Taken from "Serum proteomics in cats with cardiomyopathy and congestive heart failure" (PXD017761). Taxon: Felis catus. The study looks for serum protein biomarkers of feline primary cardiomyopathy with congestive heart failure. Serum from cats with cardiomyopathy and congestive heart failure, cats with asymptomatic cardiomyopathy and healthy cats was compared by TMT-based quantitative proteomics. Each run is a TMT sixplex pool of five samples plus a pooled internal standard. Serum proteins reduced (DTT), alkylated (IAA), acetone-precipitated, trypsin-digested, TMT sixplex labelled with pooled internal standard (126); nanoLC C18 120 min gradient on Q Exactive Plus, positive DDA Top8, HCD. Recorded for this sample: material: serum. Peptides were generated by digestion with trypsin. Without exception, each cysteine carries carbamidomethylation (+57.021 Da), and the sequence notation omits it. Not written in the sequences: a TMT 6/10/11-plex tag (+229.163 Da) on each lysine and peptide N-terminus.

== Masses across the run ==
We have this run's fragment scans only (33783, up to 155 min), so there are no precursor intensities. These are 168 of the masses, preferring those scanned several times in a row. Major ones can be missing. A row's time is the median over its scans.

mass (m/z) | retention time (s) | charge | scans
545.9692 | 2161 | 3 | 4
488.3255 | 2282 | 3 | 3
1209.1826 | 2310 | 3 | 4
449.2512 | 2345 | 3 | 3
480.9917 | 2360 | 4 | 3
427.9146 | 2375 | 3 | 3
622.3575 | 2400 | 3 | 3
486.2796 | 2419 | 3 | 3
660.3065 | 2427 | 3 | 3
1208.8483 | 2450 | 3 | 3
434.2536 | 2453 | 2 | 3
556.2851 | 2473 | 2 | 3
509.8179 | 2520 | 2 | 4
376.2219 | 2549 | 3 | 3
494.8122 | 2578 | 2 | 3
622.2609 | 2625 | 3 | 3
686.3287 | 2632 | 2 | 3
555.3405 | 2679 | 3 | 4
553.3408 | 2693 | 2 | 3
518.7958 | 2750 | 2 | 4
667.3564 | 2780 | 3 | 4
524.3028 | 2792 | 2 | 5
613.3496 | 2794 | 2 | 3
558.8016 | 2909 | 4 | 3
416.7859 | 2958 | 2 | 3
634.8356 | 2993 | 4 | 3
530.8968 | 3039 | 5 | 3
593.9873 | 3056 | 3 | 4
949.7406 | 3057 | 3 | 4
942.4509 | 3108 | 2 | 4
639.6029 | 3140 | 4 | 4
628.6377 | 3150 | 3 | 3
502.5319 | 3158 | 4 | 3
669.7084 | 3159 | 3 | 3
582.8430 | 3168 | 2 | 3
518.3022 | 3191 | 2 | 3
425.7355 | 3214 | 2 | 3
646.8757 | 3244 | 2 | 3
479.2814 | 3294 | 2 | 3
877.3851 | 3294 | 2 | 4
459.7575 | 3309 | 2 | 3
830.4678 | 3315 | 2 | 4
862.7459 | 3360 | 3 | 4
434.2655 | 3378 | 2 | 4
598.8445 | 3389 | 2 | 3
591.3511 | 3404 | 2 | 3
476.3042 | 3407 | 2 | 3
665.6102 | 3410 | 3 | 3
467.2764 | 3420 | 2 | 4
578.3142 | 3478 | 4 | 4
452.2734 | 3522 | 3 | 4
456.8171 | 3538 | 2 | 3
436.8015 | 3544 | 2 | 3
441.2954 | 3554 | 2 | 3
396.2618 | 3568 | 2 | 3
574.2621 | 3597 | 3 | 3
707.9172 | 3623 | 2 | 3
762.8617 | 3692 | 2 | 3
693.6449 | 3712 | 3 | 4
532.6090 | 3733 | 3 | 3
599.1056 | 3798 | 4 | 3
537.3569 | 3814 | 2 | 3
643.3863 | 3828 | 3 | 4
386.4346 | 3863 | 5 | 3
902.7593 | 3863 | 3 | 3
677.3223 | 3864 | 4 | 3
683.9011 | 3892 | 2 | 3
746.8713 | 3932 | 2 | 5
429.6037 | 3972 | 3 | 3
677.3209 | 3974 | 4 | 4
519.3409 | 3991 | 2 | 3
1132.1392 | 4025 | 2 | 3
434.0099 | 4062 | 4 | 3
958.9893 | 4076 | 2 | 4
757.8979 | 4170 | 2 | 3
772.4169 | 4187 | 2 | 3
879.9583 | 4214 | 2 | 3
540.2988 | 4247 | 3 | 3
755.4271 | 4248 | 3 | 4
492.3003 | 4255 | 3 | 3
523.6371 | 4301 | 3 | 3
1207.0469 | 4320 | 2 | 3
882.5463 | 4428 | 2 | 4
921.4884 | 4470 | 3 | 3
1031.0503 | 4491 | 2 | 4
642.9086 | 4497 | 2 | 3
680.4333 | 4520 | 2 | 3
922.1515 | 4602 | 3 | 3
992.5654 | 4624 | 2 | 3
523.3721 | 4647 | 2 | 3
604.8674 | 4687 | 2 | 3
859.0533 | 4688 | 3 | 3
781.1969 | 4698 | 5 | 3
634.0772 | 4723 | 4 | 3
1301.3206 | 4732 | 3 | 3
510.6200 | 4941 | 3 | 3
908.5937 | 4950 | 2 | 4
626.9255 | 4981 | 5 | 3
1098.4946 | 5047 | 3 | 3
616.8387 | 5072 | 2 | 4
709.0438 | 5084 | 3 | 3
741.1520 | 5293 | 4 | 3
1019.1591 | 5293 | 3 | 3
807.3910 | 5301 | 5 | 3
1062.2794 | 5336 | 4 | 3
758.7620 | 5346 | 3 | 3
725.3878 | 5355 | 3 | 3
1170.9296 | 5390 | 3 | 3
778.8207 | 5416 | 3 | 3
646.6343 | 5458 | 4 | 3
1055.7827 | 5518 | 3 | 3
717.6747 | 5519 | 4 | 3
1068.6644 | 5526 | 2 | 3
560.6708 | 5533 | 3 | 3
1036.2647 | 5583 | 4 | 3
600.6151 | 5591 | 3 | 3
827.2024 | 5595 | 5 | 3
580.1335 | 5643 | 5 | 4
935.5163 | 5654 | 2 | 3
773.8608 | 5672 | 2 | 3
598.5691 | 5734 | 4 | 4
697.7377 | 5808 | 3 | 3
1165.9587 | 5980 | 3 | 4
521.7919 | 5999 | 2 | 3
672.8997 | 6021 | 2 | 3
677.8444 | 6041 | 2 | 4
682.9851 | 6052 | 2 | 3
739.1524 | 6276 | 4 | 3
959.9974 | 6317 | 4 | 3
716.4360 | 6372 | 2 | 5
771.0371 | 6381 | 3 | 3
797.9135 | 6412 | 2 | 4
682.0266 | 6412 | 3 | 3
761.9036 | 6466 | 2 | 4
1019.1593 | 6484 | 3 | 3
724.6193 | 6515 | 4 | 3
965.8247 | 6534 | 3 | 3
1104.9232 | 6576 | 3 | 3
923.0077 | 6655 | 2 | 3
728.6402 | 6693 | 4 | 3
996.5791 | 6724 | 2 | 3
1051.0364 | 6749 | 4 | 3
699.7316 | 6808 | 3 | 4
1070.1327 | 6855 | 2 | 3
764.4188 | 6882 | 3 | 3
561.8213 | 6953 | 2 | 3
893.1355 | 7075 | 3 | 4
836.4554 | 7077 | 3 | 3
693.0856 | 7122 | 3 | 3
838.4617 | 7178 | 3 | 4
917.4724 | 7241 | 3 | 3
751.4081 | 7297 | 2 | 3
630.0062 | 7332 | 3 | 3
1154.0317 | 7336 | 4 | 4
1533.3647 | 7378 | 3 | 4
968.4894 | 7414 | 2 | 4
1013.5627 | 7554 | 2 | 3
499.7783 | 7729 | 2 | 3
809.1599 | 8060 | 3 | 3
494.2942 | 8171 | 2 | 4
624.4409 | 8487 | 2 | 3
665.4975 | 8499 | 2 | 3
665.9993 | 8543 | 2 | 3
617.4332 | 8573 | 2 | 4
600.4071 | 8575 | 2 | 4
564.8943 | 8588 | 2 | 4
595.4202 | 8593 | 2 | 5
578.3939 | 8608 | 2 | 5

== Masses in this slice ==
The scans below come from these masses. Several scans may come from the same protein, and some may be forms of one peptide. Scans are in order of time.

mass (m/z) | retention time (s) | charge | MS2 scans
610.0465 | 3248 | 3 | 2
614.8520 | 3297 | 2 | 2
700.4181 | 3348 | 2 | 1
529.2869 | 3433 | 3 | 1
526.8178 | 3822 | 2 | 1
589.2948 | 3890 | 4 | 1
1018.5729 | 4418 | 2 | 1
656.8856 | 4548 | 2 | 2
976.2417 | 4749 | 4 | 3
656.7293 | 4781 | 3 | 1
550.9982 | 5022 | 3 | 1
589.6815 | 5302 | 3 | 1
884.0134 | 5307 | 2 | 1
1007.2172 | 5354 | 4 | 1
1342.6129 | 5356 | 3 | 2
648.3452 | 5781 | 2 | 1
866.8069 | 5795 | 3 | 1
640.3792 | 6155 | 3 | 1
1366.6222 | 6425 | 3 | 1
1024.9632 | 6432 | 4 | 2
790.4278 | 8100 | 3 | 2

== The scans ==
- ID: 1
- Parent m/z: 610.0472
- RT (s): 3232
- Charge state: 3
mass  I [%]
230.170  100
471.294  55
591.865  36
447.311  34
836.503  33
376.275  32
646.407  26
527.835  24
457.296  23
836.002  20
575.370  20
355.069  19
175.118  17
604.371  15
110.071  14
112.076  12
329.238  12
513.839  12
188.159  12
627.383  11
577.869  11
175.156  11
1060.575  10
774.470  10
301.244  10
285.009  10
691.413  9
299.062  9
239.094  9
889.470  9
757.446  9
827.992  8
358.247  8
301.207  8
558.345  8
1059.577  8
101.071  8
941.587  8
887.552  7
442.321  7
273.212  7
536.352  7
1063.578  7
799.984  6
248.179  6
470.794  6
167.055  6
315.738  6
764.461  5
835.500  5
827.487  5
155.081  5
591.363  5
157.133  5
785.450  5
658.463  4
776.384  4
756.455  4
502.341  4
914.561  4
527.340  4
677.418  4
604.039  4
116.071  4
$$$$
Peak labels:
376.275: y1 +K
447.311: y2 +A
575.370: y3 +Q
646.407: y4 +A
774.470: y5 +Q
887.552: y6 +L
764.461: y10++
301.207: b1 +A
658.463: b2 +K
358.247: b3++ +G
941.587: b5 +PE
471.294: b5++
527.835: b6++ +L
591.865: b7++ +Q
627.383: b8++ +A
691.413: b9++ +Q
558.345: y3-NH3
757.446: y5-NH3
273.212: a1
604.039: precursor-H2O+++
604.371: precursor-NH3+++
914.561: precursor++
155.081: int. GP
101.071: Q immonium
230.170: whole tag
Peptide call: AKGPELQAQAK
Posterior probability: 99%
Protein: Apolipoprotein A-II (APOA2, A0ABI7XX38)

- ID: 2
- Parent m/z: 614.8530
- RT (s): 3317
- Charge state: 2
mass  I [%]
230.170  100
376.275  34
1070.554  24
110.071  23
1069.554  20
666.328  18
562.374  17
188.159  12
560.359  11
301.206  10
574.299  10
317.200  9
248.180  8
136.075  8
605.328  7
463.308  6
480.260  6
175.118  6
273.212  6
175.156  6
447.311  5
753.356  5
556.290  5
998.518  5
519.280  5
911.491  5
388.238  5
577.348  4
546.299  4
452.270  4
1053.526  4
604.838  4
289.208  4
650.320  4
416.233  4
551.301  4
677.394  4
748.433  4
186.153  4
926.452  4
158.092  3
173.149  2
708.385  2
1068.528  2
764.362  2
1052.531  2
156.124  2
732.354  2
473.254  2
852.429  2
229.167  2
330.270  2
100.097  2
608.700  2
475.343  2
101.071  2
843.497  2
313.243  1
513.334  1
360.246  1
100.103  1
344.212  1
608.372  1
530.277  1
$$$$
Peak labels: no assignments
Peptide call: none found

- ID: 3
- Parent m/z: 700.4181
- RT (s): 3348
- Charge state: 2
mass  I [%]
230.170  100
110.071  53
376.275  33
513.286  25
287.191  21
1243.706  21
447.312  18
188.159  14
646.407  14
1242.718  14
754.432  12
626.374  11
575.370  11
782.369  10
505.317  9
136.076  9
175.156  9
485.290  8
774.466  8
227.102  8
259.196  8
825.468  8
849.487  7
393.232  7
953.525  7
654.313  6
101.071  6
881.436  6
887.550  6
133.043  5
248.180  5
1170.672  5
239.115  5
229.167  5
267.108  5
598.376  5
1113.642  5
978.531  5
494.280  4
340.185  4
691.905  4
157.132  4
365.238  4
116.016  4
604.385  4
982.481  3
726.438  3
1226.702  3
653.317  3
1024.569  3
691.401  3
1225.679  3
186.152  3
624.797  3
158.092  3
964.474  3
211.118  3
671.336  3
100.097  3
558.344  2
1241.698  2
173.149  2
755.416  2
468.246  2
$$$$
Compared with scan 1, the neutral mass is about 428.30 Da lighter. Shared peaks include that scan's y1, y2, y3, y4, y5 and y6. Shifted by that mass: that scan's b5 to 513.286 (b3 here).
Peak labels:
376.275: y1 +K
447.312: y2 +A
575.370: y3 +Q
646.407: y4 +A
774.466: y5 +Q
887.550: y6 +L
1113.642: y8 +PE
287.191: b1 +G
513.286: b3 +PE
626.374: b4 +L
754.432: b5 +Q
825.468: b6 +A
953.525: b7 +Q
1024.569: b8 +A
558.344: y3-NH3
259.196: a1
485.290: a3
598.376: a4
726.438: a5
691.905: precursor-NH3++
340.185: int. PEL
468.246: int. PELQ
101.071: Q immonium
230.170: whole tag
Peptide call: GPELQAQAK
Posterior probability: 99%
Protein: Apolipoprotein A-II (APOA2, A0ABI7XX38)
Looks chimeric with: YTCQVTHEGSTVEK/3 at m/z 699.69, with b2 494.280, y2 505.317, y3 604.385, b3 654.313, b4 782.369, y6 849.487, b5 881.436, y7 978.531, b6 982.481

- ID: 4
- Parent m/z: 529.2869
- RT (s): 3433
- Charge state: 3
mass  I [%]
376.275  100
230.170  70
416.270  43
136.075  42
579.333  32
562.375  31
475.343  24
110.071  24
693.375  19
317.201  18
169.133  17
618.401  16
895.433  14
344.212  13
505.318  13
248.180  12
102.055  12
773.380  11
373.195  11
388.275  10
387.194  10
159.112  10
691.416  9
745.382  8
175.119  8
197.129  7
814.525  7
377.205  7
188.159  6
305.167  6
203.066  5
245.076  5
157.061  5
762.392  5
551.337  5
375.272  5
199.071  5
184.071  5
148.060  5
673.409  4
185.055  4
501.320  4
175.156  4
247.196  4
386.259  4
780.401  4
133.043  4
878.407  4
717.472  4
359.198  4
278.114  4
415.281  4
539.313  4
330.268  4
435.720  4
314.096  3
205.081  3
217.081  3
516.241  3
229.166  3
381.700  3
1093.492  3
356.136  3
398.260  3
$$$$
Peak labels:
376.275: y1 +K
475.343: y2 +V
562.375: y3 +S
691.416: y4 +E
317.201: b1 +S
416.270: b2 +V
579.333: b3 +Y
693.375: b4 +N
780.401: b5 +S
895.433: b6 +D
673.409: y4-H2O
398.260: b2-H2O
762.392: b5-H2O
878.407: b6-NH3
1093.492: b8-H2O
388.275: a2
551.337: a3
185.055: int. SD-H2O
199.071: int. ES-H2O
203.066: int. SD
217.081: int. ES
245.076: int. DE
278.114: int. YN
102.055: E immonium
136.075: Y immonium
230.170: whole tag
Peptide call: SVYNSDESVK
Posterior probability: 99%
Protein: Anaphylatoxin-like domain-containing protein (A0ABI7X0R5)

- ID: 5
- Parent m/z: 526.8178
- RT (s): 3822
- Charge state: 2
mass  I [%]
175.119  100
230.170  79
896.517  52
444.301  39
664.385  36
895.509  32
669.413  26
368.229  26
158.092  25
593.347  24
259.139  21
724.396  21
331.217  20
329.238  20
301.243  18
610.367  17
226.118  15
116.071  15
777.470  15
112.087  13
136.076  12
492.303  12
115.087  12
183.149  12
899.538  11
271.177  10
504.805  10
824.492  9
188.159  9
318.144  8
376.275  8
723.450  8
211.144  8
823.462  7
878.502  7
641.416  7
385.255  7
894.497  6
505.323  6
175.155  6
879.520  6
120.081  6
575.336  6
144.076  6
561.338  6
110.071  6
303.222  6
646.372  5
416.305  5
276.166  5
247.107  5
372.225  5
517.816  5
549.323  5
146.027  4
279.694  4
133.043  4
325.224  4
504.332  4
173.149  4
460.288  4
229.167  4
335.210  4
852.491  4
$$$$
Peak labels:
175.119: y1 +R
276.166: y2 +T
460.288: y4 +AL
561.338: y5 +T
724.396: y6 +Y
329.238: b1 +V
492.303: b2 +Y
593.347: b3 +T
664.385: b4 +A
777.470: b5 +L
158.092: y1-NH3
259.139: y2-NH3
372.225: y3-NH3
575.336: b3-H2O
646.372: b4-H2O
301.243: a1
517.816: precursor-H2O++
112.087: R-NH3 immonium
136.076: Y immonium
230.170: whole tag
Peptide call: VYTALTR
Posterior probability: 99%
Protein: Pentraxin family member (CRP, A0ABI7XJI2)

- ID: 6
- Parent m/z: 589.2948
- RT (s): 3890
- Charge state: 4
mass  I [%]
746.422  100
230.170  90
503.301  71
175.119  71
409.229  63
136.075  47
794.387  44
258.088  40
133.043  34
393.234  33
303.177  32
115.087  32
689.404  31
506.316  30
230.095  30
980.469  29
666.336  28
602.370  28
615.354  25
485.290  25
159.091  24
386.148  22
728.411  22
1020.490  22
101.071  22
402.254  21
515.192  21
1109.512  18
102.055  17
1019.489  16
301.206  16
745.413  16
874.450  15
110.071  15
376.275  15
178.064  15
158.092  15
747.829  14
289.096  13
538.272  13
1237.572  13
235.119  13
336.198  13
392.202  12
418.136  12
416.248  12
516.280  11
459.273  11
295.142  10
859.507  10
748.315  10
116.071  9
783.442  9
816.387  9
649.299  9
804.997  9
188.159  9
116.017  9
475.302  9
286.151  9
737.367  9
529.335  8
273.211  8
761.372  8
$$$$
Peak labels: no assignments
Peptide call: unidentified

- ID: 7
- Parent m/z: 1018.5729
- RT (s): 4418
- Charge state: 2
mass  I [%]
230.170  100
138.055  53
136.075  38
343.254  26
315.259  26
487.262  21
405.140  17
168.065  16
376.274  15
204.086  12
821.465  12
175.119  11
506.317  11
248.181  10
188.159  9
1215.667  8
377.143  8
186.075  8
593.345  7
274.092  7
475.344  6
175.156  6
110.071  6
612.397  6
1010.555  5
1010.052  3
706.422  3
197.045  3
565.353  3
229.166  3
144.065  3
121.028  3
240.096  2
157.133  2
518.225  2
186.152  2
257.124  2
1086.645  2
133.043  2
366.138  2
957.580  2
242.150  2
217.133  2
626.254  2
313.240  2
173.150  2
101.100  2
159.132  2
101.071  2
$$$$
Peak labels:
175.119: y1 +R
487.262: y4 +PSQ
1086.645: y7 +ELK
343.254: b1 +I
506.317: b2 +Y
593.345: b3 +S
821.465: b5 +LD
315.259: a1
565.353: a3
1010.052: precursor-NH3++
101.071: Q immonium
136.075: Y immonium
230.170: whole tag
1010.555: precursor-NH3++ isotope
Peptide call: IYSLDEELKPSQR
Posterior probability: 99%
Protein: Anaphylatoxin-like domain-containing protein (A0ABI7X0R5)

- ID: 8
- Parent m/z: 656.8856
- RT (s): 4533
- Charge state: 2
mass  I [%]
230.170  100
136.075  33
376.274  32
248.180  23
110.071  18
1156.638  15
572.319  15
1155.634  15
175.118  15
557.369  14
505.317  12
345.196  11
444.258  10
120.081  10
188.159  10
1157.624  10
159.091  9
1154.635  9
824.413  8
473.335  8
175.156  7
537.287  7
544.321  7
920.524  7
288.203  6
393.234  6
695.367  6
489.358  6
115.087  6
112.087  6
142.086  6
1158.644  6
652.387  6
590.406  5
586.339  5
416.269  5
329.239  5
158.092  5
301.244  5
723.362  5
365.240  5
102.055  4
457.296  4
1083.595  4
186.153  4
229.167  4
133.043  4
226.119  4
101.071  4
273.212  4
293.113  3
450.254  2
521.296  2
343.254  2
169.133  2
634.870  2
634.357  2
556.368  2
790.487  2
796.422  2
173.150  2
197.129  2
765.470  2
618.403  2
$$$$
Peak labels:
376.274: y1 +K
489.358: y2 +I
590.406: y3 +T
393.234: b1 +Y
450.254: b2 +G
537.287: b3 +S
723.362: b4 +W
824.413: b5 +T
365.240: a1
695.367: a4
796.422: a5
136.075: Y immonium
159.091: W immonium
230.170: whole tag
Peptide call: YGSWTIK
Posterior probability: 99%
Protein: Anaphylatoxin-like domain-containing protein (A0ABI7X0R5)

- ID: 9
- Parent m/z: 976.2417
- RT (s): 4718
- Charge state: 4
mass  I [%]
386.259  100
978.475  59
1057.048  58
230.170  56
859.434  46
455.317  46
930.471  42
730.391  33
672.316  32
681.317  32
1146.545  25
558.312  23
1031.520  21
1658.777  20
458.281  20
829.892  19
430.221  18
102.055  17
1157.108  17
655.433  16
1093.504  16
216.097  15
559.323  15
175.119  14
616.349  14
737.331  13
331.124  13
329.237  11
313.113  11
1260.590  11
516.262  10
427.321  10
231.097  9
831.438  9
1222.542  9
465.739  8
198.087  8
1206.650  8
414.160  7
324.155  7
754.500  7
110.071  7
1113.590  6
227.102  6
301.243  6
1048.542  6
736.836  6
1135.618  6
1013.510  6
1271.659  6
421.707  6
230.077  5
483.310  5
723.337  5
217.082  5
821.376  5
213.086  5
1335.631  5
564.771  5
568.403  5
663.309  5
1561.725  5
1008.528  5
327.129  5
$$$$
Peak labels: no assignments
Peptide call: unidentified

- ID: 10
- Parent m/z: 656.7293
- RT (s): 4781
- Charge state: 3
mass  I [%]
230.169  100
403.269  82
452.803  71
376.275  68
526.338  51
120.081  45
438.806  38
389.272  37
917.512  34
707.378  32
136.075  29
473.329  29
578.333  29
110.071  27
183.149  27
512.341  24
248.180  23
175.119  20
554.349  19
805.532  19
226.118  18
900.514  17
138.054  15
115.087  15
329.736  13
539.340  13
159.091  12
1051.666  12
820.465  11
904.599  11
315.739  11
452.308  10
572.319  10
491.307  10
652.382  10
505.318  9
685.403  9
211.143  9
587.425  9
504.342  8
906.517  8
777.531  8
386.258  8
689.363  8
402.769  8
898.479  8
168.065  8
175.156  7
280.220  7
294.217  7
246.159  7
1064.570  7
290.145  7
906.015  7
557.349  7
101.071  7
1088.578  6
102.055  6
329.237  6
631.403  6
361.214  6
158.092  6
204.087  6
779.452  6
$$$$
Peak labels:
376.275: y1 +K
578.333: y3 +SD
707.378: y4 +E
820.465: y5 +I
917.512: y6 +P
1064.570: y7 +F
587.425: b1 +K
294.217: b1++
329.736: b2++ +A
805.532: b3 +F
403.269: b3++
904.599: b4 +V
452.803: b4++
1051.666: b5 +F
526.338: b5++
631.403: b7++ +PI
689.363: y4-H2O
777.531: a3
183.149: int. PI-CO
211.143: int. PI
102.055: E immonium
120.081: F immonium
230.169: whole tag
Peptide call: KAFVFPIESDK
Posterior probability: 99%
Protein: Pentraxin family member (CRP, A0ABI7XJI2)

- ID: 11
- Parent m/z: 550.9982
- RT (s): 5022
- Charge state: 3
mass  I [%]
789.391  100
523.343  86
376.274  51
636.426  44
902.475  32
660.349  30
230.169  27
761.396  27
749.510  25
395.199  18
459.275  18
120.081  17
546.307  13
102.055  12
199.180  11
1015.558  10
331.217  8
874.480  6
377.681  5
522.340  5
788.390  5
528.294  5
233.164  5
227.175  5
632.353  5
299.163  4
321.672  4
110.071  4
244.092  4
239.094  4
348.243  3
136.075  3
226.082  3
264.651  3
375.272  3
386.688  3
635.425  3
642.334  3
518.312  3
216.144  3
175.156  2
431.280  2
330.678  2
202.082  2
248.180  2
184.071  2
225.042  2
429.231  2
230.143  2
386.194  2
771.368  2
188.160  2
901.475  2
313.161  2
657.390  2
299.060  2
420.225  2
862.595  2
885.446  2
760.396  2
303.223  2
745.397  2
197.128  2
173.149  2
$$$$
Peak labels:
376.274: y1 +K
523.343: y2 +F
636.426: y3 +L
749.510: y4 +L
862.595: y5 +I
331.217: b1 +T
459.275: b2 +Q
546.307: b3 +S
660.349: b4 +N
789.391: b5 +E
902.475: b6 +I
1015.558: b7 +L
528.294: b3-H2O
642.334: b4-H2O
885.446: b6-NH3
303.223: a1
431.280: a2
518.312: a3
632.353: a4
761.396: a5
874.480: a6
184.071: int. SN-H2O
199.180: int. IL-CO
202.082: int. SN
226.082: int. NE-H2O
227.175: int. IL
244.092: int. NE
102.055: E immonium
120.081: F immonium
230.169: whole tag
Peptide call: TQSNEILLFK
Posterior probability: 99%
Protein: Pentraxin family member (CRP, A0ABI7XJI2)

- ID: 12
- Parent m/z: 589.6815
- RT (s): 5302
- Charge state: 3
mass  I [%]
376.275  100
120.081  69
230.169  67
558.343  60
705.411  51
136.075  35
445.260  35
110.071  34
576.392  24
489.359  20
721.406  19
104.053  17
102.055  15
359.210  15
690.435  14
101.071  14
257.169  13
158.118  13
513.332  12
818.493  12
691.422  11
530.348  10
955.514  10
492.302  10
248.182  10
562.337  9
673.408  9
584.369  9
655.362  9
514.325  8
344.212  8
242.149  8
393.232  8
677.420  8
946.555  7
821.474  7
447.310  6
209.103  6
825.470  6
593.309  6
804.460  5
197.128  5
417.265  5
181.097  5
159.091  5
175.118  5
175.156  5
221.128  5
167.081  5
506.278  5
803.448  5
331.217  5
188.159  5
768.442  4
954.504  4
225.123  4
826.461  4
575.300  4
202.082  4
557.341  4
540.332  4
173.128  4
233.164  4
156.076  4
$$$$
Peak labels:
376.275: y1 +K
489.359: y2 +L
576.392: y3 +S
690.435: y4 +N
821.474: y5 +M
344.212: b1 +N
445.260: b2 +T
558.343: b3 +L
705.411: b4 +F
818.493: b5 +L
946.555: b6 +Q
673.408: y4-NH3
540.332: b3-H2O
417.265: a2
530.348: a3
677.420: a4
202.082: int. NS
242.149: int. LQ
101.071: Q immonium
104.053: M immonium
120.081: F immonium
230.169: whole tag
Peptide call: NTLFLQMNSLK
Posterior probability: 75%

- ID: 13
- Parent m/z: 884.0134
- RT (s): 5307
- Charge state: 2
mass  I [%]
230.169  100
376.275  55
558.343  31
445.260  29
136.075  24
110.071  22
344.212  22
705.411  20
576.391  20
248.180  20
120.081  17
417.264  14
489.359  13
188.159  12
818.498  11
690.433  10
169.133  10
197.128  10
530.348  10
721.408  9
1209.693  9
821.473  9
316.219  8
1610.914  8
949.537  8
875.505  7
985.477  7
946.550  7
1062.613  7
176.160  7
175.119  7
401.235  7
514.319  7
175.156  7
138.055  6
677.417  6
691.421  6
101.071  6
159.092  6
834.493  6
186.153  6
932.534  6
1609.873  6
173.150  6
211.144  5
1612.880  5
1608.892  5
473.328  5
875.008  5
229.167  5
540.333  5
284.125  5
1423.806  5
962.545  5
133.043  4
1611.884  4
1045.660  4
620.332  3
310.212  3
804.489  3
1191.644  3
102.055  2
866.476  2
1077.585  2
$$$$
Peak labels:
376.275: y1 +K
489.359: y2 +L
576.391: y3 +S
690.433: y4 +N
821.473: y5 +M
949.537: y6 +Q
1062.613: y7 +L
1209.693: y8 +F
1423.806: y10 +TL
344.212: b1 +N
445.260: b2 +T
558.343: b3 +L
705.411: b4 +F
818.498: b5 +L
946.550: b6 +Q
1077.585: b7 +M
1191.644: b8 +N
540.333: b3-H2O
316.219: a1
417.264: a2
530.348: a3
677.417: a4
875.008: precursor-H2O++
875.505: precursor-NH3++
101.071: Q immonium
120.081: F immonium
230.169: whole tag
Peptide call: NTLFLQMNSLK
Posterior probability: 75%

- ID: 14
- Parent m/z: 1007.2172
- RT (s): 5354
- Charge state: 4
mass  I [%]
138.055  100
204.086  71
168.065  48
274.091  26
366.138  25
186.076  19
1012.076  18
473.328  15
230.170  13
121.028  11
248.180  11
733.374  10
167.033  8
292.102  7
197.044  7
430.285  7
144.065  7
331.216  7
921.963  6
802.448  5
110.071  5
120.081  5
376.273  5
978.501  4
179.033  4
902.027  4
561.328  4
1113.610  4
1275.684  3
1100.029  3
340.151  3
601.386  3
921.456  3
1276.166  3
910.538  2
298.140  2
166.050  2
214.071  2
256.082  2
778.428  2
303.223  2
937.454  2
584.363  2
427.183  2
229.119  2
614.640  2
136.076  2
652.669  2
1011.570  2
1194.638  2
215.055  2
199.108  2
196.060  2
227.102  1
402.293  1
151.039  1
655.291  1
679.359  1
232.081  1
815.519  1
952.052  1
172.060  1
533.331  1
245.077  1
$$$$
Peak labels:
376.273: y1 +K
473.328: y2 +P
601.386: y3 +Q
815.519: y5 +TI
679.359: b4
778.428: b5 +V
584.363: y3-NH3
138.055: HexNAc fragment
144.065: HexNAc fragment
168.065: HexNAc-2H2O
186.076: HexNAc-H2O
204.086: HexNAc
274.091: NeuAc-H2O
292.102: NeuAc
366.138: HexHexNAc
910.538: Y0++
1012.076: Y1++
1113.610: Y2++
1194.638: Y3++
120.081: F immonium
230.170: whole tag
Peptide call: FQSSVN(HexNAc4Hex5NeuAc2)LTIQPK via the M+1 peak
Posterior probability: 90%
Protein: Anaphylatoxin-like domain-containing protein (A0ABI7X0R5)

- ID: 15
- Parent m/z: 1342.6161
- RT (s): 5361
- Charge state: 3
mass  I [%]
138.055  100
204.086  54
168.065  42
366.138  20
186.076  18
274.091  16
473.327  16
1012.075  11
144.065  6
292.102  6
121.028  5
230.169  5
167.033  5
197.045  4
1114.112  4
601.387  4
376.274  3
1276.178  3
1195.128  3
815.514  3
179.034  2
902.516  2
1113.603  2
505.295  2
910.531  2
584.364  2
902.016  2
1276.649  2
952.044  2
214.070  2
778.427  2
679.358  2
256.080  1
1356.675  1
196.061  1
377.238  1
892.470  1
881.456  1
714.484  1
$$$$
Peak labels:
376.274: y1 +K
473.327: y2 +P
601.387: y3 +Q
815.514: y5 +TI
377.238: b1 +F
505.295: b2 +Q
679.358: b4 +SS
778.427: b5 +V
892.470: b6 +N
584.364: y3-NH3
138.055: HexNAc fragment
144.065: HexNAc fragment
168.065: HexNAc-2H2O
186.076: HexNAc-H2O
204.086: HexNAc
274.091: NeuAc-H2O
292.102: NeuAc
366.138: HexHexNAc
910.531: Y0++
1012.075: Y1++
230.169: whole tag
Peptide call: FQSSVN(HexNAc4Hex5NeuAc2)LTIQPK via the M+1 peak
Posterior probability: 90%
Protein: Anaphylatoxin-like domain-containing protein (A0ABI7X0R5)

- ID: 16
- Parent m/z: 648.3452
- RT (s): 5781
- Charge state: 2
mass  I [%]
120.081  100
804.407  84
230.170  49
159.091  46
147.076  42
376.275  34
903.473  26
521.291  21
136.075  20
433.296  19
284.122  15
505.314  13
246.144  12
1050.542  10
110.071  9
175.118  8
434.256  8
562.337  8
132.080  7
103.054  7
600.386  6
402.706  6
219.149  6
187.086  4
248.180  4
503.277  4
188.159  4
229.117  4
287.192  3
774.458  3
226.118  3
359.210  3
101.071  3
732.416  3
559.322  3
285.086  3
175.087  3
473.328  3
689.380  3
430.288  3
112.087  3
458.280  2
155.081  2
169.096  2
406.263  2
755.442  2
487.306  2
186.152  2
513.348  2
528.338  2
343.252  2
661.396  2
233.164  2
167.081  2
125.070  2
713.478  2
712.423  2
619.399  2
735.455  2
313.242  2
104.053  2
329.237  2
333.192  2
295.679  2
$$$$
Peak labels:
147.076: y1 +Q
246.144: y2 +V
287.192: b1 +G
434.256: b2 +F
521.291: b3 +S
689.380: b5 +PA
804.407: b6 +D
903.473: b7 +V
1050.542: b8 +F
229.117: y2-NH3
503.277: b3-H2O
406.263: a2
169.096: int. PA
284.122: int. PAD
101.071: Q immonium
120.081: F immonium
230.170: whole tag
Peptide call: GFSPADVFVQ
Posterior probability: 99%
Protein: Ig-like domain-containing protein (A0ABI7X151)

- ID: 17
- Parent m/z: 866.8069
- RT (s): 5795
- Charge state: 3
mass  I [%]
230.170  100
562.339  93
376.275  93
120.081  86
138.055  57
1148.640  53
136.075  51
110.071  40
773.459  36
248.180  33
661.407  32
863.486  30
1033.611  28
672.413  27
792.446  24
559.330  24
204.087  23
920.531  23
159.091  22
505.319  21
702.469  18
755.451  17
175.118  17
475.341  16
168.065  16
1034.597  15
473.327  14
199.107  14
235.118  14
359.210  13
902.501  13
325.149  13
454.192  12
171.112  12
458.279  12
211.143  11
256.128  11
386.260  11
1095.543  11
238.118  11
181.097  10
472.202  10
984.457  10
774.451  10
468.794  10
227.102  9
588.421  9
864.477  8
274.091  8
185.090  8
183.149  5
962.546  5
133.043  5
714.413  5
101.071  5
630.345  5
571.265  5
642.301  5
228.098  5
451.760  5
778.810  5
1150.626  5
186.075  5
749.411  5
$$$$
Peak labels:
376.275: y1 +K
505.319: y2 +E
562.339: y3 +G
661.407: y4 +V
792.446: y5 +M
863.486: y6 +A
962.546: y7 +V
359.210: b1 +E
458.279: b2 +V
559.330: b3 +T
672.413: b4 +I
773.459: b5 +T
920.531: b6 +F
1033.611: b7 +I
1148.640: b8 +D
755.451: b5-H2O
171.112: int. VA
120.081: F immonium
230.170: whole tag
Peptide call: EVTITFIDP(ox)TGSEVAMVGEK via the M+1 peak
Posterior probability: 90%
Protein: Anaphylatoxin-like domain-containing protein (A0ABI7X0R5)

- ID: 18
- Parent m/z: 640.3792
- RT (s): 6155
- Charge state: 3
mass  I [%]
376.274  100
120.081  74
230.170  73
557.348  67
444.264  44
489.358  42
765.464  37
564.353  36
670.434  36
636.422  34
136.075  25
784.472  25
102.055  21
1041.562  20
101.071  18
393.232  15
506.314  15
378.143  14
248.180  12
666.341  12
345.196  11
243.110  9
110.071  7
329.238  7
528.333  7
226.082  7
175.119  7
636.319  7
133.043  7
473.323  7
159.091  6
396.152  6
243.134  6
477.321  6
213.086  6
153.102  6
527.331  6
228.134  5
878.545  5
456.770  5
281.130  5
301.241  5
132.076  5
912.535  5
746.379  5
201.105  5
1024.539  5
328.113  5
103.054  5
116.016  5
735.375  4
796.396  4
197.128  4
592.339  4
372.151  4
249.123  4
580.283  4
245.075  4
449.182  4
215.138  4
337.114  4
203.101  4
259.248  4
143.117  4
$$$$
Peak labels:
376.274: y1 +K
489.358: y2 +L
636.422: y3 +F
765.464: y4 +E
878.545: y5 +I
329.238: b1 +V
444.264: b2 +D
557.348: b3 +L
670.434: b4 +L
784.472: b5 +N
912.535: b6 +Q
1041.562: b7 +E
1024.539: b7-NH3
301.241: a1
215.138: int. EI-CO
228.134: int. LN
243.134: int. EI
372.151: int. NQE
101.071: Q immonium
102.055: E immonium
120.081: F immonium
230.170: whole tag
Peptide call: VDLLNQEIEFLK
Posterior probability: 99%
Protein: Keratin, type II cytoskeletal 2 epidermal (KRT2, P35908, Homo sapiens) (or a close relative), a common contaminant

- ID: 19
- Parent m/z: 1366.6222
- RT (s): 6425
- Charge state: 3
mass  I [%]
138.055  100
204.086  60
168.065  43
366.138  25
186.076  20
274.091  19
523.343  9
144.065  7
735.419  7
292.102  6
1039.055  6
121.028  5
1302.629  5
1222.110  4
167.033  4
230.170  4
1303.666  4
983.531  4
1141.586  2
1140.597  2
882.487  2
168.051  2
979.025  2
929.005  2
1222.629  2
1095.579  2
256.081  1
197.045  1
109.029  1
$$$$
Peak labels:
523.343: y2 +FK
735.419: y4 +PD
882.487: y5 +F
983.531: y6 +T
138.055: HexNAc fragment
144.065: HexNAc fragment
168.065: HexNAc-2H2O
186.076: HexNAc-H2O
204.086: HexNAc
366.138: HexHexNAc
1039.055: Y1++
1140.597: Y2++
230.170: whole tag
Peptide call: NYTGIITFPDFK with an N-glycan of about 2223 Da, composition not settled, taking the precursor as the M+1 isotope peak
Posterior probability: 90%
Protein: Anaphylatoxin-like domain-containing protein (A0ABI7X0R5)

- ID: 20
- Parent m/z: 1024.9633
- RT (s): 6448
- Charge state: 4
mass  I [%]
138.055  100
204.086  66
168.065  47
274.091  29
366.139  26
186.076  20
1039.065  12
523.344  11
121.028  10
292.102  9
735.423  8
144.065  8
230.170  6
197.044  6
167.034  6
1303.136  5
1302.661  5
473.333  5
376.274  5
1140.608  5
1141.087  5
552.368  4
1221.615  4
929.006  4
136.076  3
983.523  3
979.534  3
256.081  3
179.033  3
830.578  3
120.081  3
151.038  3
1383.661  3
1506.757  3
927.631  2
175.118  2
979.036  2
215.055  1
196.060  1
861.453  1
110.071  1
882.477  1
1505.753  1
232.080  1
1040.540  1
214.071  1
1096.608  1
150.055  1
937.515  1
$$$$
Peak labels:
376.274: y1 +K
523.344: y2 +F
735.423: y4 +PD
882.477: y5 +F
983.523: y6 +T
1096.608: y7 +I
138.055: HexNAc fragment
144.065: HexNAc fragment
168.065: HexNAc-2H2O
186.076: HexNAc-H2O
204.086: HexNAc
366.139: HexHexNAc
937.515: Y0++
1039.065: Y1++
1140.608: Y2++
1221.615: Y3++
1302.661: Y4++
1383.661: Y5++
120.081: F immonium
136.076: Y immonium
230.170: whole tag
Peptide call: NYTGIITFPDFK plus an N-glycan near 2223 Da; its composition is open
Posterior probability: 90%
Protein: Anaphylatoxin-like domain-containing protein (A0ABI7X0R5)

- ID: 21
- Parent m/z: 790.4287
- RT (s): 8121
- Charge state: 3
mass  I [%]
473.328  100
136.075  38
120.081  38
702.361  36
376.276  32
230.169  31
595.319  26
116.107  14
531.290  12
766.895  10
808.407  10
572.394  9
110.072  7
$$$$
Peak labels: no assignments
Peptide call: no reliable match

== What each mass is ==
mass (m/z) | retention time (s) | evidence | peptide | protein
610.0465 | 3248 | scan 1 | AKGPELQAQAK | APOA2
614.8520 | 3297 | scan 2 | not assigned | -
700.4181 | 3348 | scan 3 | GPELQAQAK | APOA2
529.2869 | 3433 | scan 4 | SVYNSDESVK | Anaphylatoxin-like domain-containing protein (A0ABI7X0R5)
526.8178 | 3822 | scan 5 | VYTALTR | CRP
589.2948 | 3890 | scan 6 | not assigned | -
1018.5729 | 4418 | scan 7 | IYSLDEELKPSQR | Anaphylatoxin-like domain-containing protein (A0ABI7X0R5)
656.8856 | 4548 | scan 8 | YGSWTIK | Anaphylatoxin-like domain-containing protein (A0ABI7X0R5)
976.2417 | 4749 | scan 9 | not assigned | -
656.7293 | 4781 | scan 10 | KAFVFPIESDK | CRP
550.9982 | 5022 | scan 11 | TQSNEILLFK | CRP
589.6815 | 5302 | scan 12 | NTLFLQMNSLK (uncertain) | -
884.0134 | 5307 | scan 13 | NTLFLQMNSLK (uncertain) | -
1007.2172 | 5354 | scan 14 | FQSSVN(HexNAc4Hex5NeuAc2)LTIQPK via the M+1 peak | Anaphylatoxin-like domain-containing protein (A0ABI7X0R5)
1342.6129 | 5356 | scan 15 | FQSSVN(HexNAc4Hex5NeuAc2)LTIQPK via the M+1 peak | Anaphylatoxin-like domain-containing protein (A0ABI7X0R5)
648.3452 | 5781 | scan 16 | GFSPADVFVQ | Ig-like domain-containing protein (A0ABI7X151)
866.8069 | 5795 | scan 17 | EVTITFIDP(ox)TGSEVAMVGEK via the M+1 peak | Anaphylatoxin-like domain-containing protein (A0ABI7X0R5)
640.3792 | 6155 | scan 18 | VDLLNQEIEFLK | KRT2 of Homo sapiens (or a close relative), a contaminant
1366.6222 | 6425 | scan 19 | NYTGIITFPDFK with an N-glycan of about 2223 Da, composition not settled, taking the precursor as the M+1 isotope peak | Anaphylatoxin-like domain-containing protein (A0ABI7X0R5)
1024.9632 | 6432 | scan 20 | NYTGIITFPDFK carrying about 2223 Da of N-glycan of unsettled composition | Anaphylatoxin-like domain-containing protein (A0ABI7X0R5)
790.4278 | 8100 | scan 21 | not assigned | -

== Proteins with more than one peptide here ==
- Scans 1 and 3: 2 peptides of Apolipoprotein A-II (APOA2, A0ABI7XX38). These scans cover residues 52-62 of its 82 residues.
- Scans 4, 7, 8, 14, 15, 17, 19 and 20: 6 peptides of Anaphylatoxin-like domain-containing protein (A0ABI7X0R5). These scans cover residues 115-126, 169-178, 181-225 and 232-238 of its 336 residues.
- Scans 5, 10 and 11: 3 peptides of Pentraxin family member (CRP, A0ABI7XJI2). These scans cover residues 26-36, 58-64 and 75-84 of its 223 residues.